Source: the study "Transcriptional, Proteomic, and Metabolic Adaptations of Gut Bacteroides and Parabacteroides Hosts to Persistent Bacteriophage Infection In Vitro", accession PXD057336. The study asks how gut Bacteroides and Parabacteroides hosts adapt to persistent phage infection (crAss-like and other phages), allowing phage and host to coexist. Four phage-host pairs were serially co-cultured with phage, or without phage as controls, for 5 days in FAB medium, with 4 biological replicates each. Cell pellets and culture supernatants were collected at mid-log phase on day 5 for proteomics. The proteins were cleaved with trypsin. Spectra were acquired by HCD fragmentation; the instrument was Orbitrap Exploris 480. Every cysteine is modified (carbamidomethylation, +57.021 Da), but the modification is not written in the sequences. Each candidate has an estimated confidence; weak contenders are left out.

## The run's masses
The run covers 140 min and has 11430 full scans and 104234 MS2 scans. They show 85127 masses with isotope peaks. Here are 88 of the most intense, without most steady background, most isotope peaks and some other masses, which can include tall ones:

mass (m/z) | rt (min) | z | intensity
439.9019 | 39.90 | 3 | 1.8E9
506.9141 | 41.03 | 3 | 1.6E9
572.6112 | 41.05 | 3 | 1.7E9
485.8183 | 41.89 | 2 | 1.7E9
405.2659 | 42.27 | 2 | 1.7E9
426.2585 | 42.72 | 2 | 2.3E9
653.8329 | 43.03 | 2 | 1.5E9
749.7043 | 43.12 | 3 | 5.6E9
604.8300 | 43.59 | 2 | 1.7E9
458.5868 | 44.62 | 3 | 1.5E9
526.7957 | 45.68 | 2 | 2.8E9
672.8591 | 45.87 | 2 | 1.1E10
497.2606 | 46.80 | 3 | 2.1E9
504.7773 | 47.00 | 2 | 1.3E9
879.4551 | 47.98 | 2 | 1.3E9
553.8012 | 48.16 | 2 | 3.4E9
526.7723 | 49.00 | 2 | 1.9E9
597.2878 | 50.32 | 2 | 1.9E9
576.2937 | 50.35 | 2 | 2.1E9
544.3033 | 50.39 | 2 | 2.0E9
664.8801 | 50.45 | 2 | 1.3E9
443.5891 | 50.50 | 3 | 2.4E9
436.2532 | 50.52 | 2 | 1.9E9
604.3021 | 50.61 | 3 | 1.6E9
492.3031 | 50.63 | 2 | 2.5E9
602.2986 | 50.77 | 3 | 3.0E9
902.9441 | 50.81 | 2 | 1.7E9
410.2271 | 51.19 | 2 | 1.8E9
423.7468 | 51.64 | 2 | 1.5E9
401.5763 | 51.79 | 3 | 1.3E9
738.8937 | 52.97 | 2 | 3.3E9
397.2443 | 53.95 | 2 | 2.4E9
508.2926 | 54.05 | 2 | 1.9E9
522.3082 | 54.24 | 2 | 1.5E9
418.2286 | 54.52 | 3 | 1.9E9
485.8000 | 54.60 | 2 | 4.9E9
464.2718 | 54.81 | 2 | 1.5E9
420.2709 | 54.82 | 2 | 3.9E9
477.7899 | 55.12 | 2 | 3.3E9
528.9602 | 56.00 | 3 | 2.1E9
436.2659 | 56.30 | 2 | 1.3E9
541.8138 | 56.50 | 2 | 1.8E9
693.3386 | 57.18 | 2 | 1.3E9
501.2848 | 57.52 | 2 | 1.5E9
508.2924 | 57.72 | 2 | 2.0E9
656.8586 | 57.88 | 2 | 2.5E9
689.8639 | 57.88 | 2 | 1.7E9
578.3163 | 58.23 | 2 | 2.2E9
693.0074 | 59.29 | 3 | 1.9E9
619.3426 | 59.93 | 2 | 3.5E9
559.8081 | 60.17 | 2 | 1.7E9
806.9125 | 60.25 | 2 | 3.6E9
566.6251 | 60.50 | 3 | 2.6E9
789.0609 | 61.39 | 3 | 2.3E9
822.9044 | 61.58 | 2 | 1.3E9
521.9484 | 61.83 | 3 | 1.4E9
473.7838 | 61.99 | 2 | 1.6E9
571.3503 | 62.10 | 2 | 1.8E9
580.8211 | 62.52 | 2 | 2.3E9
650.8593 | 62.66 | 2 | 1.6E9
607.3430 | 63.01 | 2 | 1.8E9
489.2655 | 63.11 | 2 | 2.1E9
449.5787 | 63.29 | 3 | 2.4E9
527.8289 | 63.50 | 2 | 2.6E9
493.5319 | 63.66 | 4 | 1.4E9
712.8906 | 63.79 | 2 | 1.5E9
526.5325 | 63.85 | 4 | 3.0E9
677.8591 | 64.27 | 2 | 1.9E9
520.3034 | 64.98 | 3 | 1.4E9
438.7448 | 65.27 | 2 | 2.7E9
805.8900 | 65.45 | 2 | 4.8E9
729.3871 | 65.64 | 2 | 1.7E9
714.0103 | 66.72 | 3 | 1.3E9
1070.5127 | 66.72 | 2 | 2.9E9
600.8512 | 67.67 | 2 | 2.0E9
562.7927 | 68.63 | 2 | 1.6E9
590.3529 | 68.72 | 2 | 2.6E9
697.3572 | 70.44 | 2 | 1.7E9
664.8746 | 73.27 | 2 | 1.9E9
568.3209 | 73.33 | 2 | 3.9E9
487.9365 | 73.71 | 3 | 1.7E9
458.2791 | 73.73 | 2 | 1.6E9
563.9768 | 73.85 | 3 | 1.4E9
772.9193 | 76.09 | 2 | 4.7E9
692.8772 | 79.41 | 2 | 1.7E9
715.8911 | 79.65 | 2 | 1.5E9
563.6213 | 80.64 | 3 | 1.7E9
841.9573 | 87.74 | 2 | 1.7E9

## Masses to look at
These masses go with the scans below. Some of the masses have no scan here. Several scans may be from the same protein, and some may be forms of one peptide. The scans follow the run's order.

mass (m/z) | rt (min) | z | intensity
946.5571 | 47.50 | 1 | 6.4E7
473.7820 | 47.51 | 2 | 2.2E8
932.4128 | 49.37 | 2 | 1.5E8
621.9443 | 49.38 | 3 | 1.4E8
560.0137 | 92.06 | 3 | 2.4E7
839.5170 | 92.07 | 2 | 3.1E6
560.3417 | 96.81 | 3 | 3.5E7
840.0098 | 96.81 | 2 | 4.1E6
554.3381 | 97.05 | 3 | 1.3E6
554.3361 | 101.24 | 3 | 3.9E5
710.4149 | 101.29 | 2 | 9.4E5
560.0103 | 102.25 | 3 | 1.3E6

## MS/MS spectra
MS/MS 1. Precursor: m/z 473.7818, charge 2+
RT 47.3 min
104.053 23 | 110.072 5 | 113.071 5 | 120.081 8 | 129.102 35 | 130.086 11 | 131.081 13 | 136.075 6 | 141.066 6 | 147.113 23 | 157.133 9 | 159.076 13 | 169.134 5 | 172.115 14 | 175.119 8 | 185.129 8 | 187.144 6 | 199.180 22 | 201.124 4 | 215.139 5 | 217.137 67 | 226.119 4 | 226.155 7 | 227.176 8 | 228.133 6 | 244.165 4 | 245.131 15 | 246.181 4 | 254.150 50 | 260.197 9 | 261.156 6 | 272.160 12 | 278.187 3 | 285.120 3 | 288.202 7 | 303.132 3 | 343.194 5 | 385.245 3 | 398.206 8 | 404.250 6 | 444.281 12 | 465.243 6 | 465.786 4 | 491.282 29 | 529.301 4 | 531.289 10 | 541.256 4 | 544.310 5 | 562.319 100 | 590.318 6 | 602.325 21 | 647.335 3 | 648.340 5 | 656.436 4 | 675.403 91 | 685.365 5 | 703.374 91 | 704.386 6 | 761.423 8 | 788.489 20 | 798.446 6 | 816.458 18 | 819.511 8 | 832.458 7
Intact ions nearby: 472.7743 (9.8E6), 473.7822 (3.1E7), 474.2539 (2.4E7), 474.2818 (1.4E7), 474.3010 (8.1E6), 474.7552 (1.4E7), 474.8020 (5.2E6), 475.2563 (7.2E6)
Candidates, best first:
1. GTIIASGSIK	0.99
Annotation: 129.102 y1-H2O, 130.086 y1-NH3, 131.081 a2, 141.066 b2-H2O, 147.113 y1, 157.133 internal-IA-CO, 159.076 b2, 185.129 internal-IA, 187.144 internal-TI-CO, 199.180 internal-II-CO, 201.124 internal-SI, 215.139 internal-TI, 227.176 internal-II, 244.165 a3, 254.150 b3-H2O, 260.197 y2, 272.160 b3, 303.132 internal-ASGS, 385.245 b4, 404.250 y4, 491.282 y5, 544.310 y6-H2O, 562.319 y6, 675.403 y7, 788.489 y8

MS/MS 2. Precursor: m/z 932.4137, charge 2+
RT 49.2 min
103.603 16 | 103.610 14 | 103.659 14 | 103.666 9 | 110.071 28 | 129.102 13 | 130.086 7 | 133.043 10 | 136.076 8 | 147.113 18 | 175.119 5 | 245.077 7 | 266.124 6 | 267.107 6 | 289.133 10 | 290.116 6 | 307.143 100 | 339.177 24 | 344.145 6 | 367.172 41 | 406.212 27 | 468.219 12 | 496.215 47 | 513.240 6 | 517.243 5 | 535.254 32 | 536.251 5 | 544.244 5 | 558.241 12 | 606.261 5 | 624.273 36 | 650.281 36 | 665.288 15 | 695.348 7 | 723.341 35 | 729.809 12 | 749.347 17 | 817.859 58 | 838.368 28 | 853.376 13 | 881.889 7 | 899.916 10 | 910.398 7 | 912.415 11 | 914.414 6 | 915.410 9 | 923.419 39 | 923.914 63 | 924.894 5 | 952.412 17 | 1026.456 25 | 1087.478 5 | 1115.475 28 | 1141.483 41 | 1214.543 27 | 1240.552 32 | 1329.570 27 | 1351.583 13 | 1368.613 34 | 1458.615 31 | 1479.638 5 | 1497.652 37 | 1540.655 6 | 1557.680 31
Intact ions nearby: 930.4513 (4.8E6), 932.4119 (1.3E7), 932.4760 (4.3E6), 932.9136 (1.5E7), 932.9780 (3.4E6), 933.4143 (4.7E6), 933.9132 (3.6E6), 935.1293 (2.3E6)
Candidates, best first:
1. TGAHEQVDNYVDEVCK	0.99
Annotation: 110.071 imm(H), 129.102 y1-H2O, 130.086 y1-NH3, 133.043 imm(C(cam)), 136.076 imm(Y), 147.113 y1, 245.077 internal-DE, 266.124 internal-GAH, 267.107 internal-HE, 289.133 y2-H2O, 290.116 y2-NH3, 307.143 y2, 339.177 a4, 344.145 internal-VDE, 367.172 b4, 406.212 y3, 468.219 a5, 496.215 b5, 517.243 y4-H2O, 535.254 y4, 558.241 b10^2+, 606.261 b6-H2O, 624.273 b6, 650.281 y5, 665.288 b12^2+, 695.348 a7, 723.341 b7, 729.809 b13^2+, 749.347 y6, 817.859 y13^2+, 838.368 b8, 853.376 y14^2+, 881.889 y15^2+, 912.415 y7, 952.412 b9, 1026.456 y8, 1087.478 a10, 1115.475 b10, 1141.483 y9, 1214.543 b11, 1240.552 y10, 1329.570 b12, 1351.583 y11-NH3, 1368.613 y11, 1458.615 b13, 1479.638 y12-H2O, 1497.652 y12, 1540.655 b14-NH3, 1557.680 b14

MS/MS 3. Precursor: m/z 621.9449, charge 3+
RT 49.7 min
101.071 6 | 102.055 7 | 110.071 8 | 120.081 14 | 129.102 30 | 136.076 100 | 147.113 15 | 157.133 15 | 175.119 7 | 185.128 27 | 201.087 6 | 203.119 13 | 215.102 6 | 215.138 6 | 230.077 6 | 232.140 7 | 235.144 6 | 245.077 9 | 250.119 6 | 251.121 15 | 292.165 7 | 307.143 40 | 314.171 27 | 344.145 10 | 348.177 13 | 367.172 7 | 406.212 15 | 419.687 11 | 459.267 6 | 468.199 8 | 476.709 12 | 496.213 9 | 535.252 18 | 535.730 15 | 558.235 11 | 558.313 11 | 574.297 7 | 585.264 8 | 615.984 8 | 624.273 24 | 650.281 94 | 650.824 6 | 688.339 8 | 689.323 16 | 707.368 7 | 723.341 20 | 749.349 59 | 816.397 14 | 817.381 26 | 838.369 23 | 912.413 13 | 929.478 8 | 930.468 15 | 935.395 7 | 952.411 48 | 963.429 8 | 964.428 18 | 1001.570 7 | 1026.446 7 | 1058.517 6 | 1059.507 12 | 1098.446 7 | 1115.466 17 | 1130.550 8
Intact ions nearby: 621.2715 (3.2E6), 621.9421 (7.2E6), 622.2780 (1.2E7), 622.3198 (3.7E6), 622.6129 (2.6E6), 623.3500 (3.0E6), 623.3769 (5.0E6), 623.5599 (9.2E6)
Same neutral mass as scan 2, in a different charge state and at about the same time. The peaks in common include scan 2's y1, y2, y3, y4, y5, y6, y7 and y8.
Candidates, best first:
1. TGAHEQVDNYVDEVCK	0.99
Annotation: 101.071 imm(Q), 102.055 imm(E), 110.071 imm(H), 129.102 y1-H2O, 136.076 imm(Y), 147.113 y1, 215.102 internal-VD, 230.077 internal-DN, 245.077 internal-DE, 307.143 y2, 344.145 internal-VDE, 367.172 b4, 406.212 y3, 419.687 b8^2+, 468.199 b9-NH3^2+, 476.709 b9^2+, 496.213 b5, 535.252 y4, 558.235 b10^2+, 624.273 b6, 650.281 y5, 723.341 b7, 749.349 y6, 838.369 b8, 912.413 y7, 952.411 b9, 1026.446 y8, 1098.446 b10-NH3, 1115.466 b10

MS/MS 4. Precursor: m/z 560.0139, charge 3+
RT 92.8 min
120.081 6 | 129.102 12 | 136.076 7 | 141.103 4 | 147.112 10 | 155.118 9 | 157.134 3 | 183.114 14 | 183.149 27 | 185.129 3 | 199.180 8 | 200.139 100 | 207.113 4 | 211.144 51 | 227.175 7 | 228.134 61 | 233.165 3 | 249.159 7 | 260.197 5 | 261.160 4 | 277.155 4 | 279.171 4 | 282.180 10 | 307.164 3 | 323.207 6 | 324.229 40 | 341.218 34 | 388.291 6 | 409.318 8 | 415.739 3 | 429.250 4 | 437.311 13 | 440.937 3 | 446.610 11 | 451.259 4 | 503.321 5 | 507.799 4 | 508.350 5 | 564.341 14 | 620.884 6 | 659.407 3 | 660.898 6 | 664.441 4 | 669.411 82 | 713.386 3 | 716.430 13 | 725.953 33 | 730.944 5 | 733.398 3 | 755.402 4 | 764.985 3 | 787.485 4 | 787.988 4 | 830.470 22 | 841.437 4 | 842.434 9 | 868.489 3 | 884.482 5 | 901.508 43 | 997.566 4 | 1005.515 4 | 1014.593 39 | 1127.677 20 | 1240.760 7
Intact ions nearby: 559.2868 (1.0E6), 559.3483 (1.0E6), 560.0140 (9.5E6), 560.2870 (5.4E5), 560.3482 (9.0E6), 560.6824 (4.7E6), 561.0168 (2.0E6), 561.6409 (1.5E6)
Candidates, best first:
1. NLLPLIIANGGVDKIK	0.99
Annotation: 129.102 y1-H2O, 147.112 y1, 157.134 internal-IA-CO, 183.149 internal-LP-CO, 185.129 internal-IA, 199.180 internal-LL-CO, 200.139 a2, 211.144 internal-LP, 227.175 internal-LL, 228.134 b2, 260.197 y2, 323.207 b3-H2O, 324.229 internal-LLP, 341.218 b3, 388.291 y3, 415.739 y8^2+, 437.311 internal-LLPL, 446.610 y13^3+, 451.259 y9^2+, 503.321 y4, 507.799 y10^2+, 508.350 internal-PLIIA, 564.341 y11^2+, 620.884 y12^2+, 659.407 y6, 660.898 y13-NH3^2+, 664.441 b6, 669.411 y13^2+, 716.430 y7, 725.953 y14^2+, 830.470 y8, 884.482 y9-NH3, 901.508 y9, 997.566 y10-NH3, 1014.593 y10, 1127.677 y11, 1240.760 y12

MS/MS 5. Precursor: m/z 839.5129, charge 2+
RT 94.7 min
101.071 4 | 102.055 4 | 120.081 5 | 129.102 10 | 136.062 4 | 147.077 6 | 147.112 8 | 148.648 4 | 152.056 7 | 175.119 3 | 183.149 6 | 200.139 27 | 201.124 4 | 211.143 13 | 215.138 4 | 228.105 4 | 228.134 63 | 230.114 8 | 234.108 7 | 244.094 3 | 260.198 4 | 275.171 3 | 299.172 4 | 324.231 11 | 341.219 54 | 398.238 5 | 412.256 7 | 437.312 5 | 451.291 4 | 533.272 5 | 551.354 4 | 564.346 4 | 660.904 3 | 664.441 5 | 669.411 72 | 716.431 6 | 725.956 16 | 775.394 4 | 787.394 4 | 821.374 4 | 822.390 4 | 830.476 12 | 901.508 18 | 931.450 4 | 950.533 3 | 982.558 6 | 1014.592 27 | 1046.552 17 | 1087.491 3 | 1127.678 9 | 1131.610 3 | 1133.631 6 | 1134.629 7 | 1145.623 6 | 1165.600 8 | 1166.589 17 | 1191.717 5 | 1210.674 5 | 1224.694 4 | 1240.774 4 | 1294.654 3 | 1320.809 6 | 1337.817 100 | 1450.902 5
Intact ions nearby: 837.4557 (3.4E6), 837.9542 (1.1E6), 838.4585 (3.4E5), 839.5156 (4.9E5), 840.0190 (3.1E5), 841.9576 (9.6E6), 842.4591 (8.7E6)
The same neutral mass as scan 4, in a different charge state, but 2 min later. Shared peaks include scan 4's y8, y9, y10, y11, y11^2+, y12, y13^2+ and y14^2+.
Candidates, best first:
1. NLLPLIIANGGVDKIK	0.99
Annotation: 129.102 y1-H2O, 147.112 y1, 183.149 internal-LP-CO, 200.139 a2, 211.143 internal-LP, 228.134 b2, 260.198 y2, 299.172 internal-IAN, 324.231 internal-LLP, 341.219 b3, 412.256 internal-IIAN, 437.312 internal-LLPL, 551.354 b5, 564.346 y11^2+, 660.904 y13-NH3^2+, 664.441 b6, 669.411 y13^2+, 716.431 y7, 725.956 y14^2+, 830.476 y8, 901.508 y9, 1014.592 y10, 1127.678 y11, 1240.774 y12, 1337.817 y13, 1450.902 y14

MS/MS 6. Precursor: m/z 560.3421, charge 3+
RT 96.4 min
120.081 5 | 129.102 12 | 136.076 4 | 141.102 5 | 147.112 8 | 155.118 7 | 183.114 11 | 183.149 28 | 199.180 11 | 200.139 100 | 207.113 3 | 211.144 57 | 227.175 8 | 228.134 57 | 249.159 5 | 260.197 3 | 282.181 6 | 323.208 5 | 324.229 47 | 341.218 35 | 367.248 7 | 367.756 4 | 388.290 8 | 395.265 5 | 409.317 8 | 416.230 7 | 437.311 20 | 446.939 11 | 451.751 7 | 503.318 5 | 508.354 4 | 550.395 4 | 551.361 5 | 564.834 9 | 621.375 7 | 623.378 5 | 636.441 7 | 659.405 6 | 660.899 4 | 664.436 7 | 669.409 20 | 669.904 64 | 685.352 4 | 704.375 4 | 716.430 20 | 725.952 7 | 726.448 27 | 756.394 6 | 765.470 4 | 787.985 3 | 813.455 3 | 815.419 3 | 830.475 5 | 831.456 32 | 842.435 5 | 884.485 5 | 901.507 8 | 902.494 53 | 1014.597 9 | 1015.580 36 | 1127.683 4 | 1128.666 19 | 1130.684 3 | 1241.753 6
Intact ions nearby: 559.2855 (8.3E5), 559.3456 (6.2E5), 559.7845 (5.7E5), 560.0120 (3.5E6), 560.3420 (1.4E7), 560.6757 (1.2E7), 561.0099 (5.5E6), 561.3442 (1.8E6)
Compared with scan 4, this peptide measures about 0.98 Da heavier. Shared peaks include that scan's b3, b6, y1, y2, y3, y4, y6 and y7. Shifted by that mass, divided by the ion's charge: that scan's y8 to 831.456, y8^2+ to 416.230, y9 to 902.494, y9^2+ to 451.751, y10 to 1015.580.
Candidates, best first:
1. NLLPLIIAN(deam)GGVDKIK	0.99
Annotation: 129.102 y1-H2O, 147.112 y1, 183.149 internal-LP-CO, 199.180 internal-LL-CO, 200.139 a2, 211.144 internal-LP, 227.175 internal-LL, 228.134 b2, 260.197 y2, 323.208 b3-H2O, 324.229 internal-LLP, 341.218 b3, 388.290 y3, 416.230 y8^2+, 437.311 internal-LLPL, 446.939 y13^3+, 451.751 y9^2+, 503.318 y4, 551.361 b5, 564.834 y11^2+, 621.375 y12^2+, 623.378 internal-PLIIAN(deam), 636.441 a6, 659.405 y6, 660.899 y13-H2O^2+, 664.436 b6, 669.904 y13^2+, 716.430 y7, 726.448 y14^2+, 813.455 y8-H2O, 831.456 y8, 884.485 y9-H2O, 902.494 y9, 1015.580 y10, 1128.666 y11, 1241.753 y12

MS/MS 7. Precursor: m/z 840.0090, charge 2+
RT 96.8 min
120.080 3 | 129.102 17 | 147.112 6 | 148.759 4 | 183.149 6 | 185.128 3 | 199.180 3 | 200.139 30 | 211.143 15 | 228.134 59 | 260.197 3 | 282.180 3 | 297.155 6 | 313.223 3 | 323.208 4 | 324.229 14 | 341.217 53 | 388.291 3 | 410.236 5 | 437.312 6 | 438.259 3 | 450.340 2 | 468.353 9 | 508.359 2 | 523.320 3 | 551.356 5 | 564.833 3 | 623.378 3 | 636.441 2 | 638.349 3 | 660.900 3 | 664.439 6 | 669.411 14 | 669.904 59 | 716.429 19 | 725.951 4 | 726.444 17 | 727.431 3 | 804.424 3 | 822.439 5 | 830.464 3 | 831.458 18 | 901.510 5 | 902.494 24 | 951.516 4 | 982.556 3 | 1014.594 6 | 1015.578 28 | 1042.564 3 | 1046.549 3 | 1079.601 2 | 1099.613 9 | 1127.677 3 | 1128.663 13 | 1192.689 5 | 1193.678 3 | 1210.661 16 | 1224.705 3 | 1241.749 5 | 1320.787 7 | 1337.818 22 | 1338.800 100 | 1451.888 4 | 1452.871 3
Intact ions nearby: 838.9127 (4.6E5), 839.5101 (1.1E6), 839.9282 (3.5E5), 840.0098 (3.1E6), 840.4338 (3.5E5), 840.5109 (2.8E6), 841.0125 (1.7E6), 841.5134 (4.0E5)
The same neutral mass as scan 6, in a different charge state and at about the same time. Shared peaks include that scan's y8, y9, y10, y11, y11^2+, y12, y13^2+ and y14^2+.
Candidates, best first:
1. NLLPLIIAN(deam)GGVDKIK	0.99
Annotation: 129.102 y1-H2O, 147.112 y1, 183.149 internal-LP-CO, 185.128 internal-IA, 200.139 a2, 211.143 internal-LP, 228.134 b2, 260.197 y2, 313.223 a3, 323.208 b3-H2O, 324.229 internal-LLP, 341.217 b3, 388.291 y3, 437.312 internal-LLPL, 551.356 b5, 564.833 y11^2+, 623.378 internal-PLIIAN(deam), 636.441 a6, 660.900 y13-H2O^2+, 664.439 b6, 669.904 y13^2+, 716.429 y7, 726.444 y14^2+, 831.458 y8, 902.494 y9, 1015.578 y10, 1128.663 y11, 1241.749 y12, 1320.787 y13-H2O, 1338.800 y13, 1451.888 y14

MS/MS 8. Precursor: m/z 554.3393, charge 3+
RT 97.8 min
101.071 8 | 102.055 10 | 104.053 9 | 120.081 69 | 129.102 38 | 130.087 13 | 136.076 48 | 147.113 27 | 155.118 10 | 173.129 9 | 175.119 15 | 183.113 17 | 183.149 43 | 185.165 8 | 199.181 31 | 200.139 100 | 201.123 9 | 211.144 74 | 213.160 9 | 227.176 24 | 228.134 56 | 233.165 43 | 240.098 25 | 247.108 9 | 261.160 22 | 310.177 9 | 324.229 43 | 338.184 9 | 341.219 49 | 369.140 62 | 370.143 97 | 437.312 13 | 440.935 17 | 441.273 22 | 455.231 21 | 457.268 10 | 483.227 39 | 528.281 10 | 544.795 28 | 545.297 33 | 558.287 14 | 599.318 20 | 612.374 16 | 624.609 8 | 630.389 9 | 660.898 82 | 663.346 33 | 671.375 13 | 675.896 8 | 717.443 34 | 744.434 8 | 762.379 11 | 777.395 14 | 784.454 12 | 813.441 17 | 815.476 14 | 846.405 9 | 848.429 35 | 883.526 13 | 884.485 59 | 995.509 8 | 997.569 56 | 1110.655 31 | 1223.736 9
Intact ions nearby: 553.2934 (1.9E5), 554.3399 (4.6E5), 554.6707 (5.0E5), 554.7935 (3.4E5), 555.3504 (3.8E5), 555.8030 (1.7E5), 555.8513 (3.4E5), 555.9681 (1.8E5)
Relative to scan 5, the neutral mass is about 17.02 Da lighter. The peaks in common include scan 5's b2, b3 and y1. Moved by the same mass, divided by the ion's charge: that scan's y9 to 884.485, y10 to 997.569, y11 to 1110.655, y12 to 1223.736, y13^2+ to 660.898.
Candidates, best first:
1. NLLPLIIAN(-nh3)GGVDKIK	0.65
Annotation: 129.102 y1-H2O, 130.087 y1-NH3, 147.113 y1, 200.139 a2, 228.134 b2, 324.229 internal-LLP, 341.219 b3, 437.312 internal-LLPL, 440.935 y13^3+, 441.273 y13^3+ 13C, 612.374 y12^2+, 660.898 y13^2+, 717.443 y14^2+, 813.441 y8, 884.485 y9, 997.569 y10, 1110.655 y11, 1223.736 y12

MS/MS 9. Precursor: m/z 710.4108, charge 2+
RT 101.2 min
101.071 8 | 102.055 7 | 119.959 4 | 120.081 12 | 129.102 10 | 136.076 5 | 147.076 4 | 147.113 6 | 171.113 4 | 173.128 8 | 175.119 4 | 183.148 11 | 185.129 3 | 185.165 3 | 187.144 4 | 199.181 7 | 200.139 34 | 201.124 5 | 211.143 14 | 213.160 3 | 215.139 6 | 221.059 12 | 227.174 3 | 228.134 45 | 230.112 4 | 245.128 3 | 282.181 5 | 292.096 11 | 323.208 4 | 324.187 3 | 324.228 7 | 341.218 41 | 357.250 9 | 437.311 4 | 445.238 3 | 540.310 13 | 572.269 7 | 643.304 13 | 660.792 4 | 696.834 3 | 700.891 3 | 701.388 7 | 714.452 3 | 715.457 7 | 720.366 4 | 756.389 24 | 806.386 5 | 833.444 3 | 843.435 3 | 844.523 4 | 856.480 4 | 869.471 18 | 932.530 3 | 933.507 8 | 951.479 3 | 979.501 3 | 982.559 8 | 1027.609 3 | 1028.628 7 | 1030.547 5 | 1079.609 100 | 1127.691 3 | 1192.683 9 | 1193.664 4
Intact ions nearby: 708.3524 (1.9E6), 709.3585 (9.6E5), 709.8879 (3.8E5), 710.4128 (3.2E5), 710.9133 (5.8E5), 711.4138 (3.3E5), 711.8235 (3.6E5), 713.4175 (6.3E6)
Relative to scan 5, the neutral mass is about 258.20 Da lighter. The peaks in common include scan 5's b2, b3 and y1. Moved by the same mass: scan 5's y8 to 572.269 (y6 here), y9 to 643.304 (y7 here), y10 to 756.389 (y8 here), y11 to 869.471 (y9 here), y12 to 982.559 (y10 here).
Candidates, best first:
1. NLLPLIIAN(-nh3)GGVDK	0.70
Annotation: 129.102 y1-H2O, 147.113 y1, 183.148 internal-LP-CO, 185.129 internal-IA, 199.181 internal-LL-CO, 200.139 a2, 211.143 internal-LP, 227.174 internal-LL, 228.134 b2, 323.208 b3-H2O, 324.187 b3-NH3, 324.228 internal-LLP, 341.218 b3, 437.311 internal-LLPL, 540.310 y11^2+, 572.269 y6, 643.304 y7, 756.389 y8, 869.471 y9, 982.559 y10, 1079.609 y11, 1192.683 y12

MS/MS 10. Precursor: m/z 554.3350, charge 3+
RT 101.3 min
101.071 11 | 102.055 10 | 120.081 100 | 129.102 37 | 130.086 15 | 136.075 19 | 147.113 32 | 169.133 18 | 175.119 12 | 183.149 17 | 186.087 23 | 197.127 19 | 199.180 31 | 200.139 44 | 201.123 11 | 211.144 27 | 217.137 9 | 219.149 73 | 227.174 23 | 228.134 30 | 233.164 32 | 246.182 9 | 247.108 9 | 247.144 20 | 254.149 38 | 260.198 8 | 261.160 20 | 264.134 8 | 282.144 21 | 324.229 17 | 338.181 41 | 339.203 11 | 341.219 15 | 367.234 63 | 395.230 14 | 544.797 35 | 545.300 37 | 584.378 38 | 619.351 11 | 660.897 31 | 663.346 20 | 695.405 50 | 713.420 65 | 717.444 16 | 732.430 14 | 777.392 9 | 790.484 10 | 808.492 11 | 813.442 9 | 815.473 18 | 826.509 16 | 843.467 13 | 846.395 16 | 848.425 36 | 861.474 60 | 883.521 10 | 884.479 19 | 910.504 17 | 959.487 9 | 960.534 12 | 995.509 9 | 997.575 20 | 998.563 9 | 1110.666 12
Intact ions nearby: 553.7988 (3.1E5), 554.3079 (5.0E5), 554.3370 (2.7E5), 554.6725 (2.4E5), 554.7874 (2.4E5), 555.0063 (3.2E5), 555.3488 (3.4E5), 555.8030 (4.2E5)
Relative to scan 5, this peptide measures about 17.03 Da lighter. Recurring here: scan 5's b2, b3, y1 and y2. Shifted by that mass, divided by the ion's charge: that scan's y8 to 813.442, y9 to 884.479, y10 to 997.575, y11 to 1110.666, y13^2+ to 660.897.
Candidates, best first:
1. NLLPLIIAN(-nh3)GGVDKIK	0.70
Annotation: 129.102 y1-H2O, 130.086 y1-NH3, 147.113 y1, 200.139 a2, 228.134 b2, 260.198 y2, 341.219 b3, 584.378 y5-H2O, 660.897 y13^2+, 717.444 y14^2+, 813.442 y8, 884.479 y9, 997.575 y10, 1110.666 y11

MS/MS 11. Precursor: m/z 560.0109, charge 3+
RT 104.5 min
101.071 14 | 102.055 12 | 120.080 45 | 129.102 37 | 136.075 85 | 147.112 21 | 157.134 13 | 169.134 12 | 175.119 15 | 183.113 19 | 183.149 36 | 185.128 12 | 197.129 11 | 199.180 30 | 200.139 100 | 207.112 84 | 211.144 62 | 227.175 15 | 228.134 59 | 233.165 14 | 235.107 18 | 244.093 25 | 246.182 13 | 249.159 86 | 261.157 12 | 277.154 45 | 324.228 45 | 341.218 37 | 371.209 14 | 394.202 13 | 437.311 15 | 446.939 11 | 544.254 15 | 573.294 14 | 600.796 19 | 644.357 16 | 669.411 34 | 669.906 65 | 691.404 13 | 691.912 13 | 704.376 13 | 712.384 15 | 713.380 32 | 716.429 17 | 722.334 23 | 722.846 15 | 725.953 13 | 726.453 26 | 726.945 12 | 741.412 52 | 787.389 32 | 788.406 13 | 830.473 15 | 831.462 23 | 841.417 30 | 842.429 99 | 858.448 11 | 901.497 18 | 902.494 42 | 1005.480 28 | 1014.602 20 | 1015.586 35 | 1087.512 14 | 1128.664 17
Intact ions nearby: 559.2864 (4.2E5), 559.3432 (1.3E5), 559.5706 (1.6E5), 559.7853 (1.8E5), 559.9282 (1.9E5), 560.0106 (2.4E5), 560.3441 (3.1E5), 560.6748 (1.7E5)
Same neutral mass as scan 5, at another charge, but 10 min later. Shared peaks include that scan's b2, b3, y1, y7, y8, y10, y13^2+ and y14^2+.
Candidates, best first:
1. NLLPLIIANGGVDKIK	0.90
Annotation: 129.102 y1-H2O, 147.112 y1, 200.139 a2, 228.134 b2, 341.218 b3, 669.411 y13^2+, 716.429 y7, 725.953 y14^2+, 830.473 y8, 1014.602 y10

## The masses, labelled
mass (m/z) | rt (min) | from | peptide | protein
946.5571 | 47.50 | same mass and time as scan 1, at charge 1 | GTIIASGSIK | ROK family protein (A0A3E4KXF6)
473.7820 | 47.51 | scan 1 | GTIIASGSIK | ROK family protein (A0A3E4KXF6)
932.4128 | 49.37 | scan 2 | TGAHEQVDNYVDEVCK | ROK family protein (A0A3E4KXF6)
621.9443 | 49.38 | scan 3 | TGAHEQVDNYVDEVCK | ROK family protein (A0A3E4KXF6)
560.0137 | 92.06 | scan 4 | NLLPLIIANGGVDKIK | ROK family protein (A0A3E4KXF6)
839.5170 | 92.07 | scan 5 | NLLPLIIANGGVDKIK | ROK family protein (A0A3E4KXF6)
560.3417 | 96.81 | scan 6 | NLLPLIIAN(deam)GGVDKIK | ROK family protein (A0A3E4KXF6)
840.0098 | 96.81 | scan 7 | NLLPLIIAN(deam)GGVDKIK | ROK family protein (A0A3E4KXF6)
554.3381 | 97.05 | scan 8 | NLLPLIIAN(-nh3)GGVDKIK (uncertain) | ROK family protein (A0A3E4KXF6), if the peptide is right
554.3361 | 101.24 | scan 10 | NLLPLIIAN(-nh3)GGVDKIK (uncertain) | ROK family protein (A0A3E4KXF6), if the peptide is right
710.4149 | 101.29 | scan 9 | NLLPLIIAN(-nh3)GGVDK (uncertain) | ROK family protein (A0A3E4KXF6), if the peptide is right
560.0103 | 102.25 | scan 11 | NLLPLIIANGGVDKIK | ROK family protein (A0A3E4KXF6)

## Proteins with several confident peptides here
- Scans 1, 2, 3, 4, 5, 6, 7 and 11: 3 peptides of ROK family protein (DWX27_13795, A0A3E4KXF6, Bacteroides intestinalis). These scans cover residues 29-70 of its 326 residues. Scans 8, 9 and 10 may belong here too.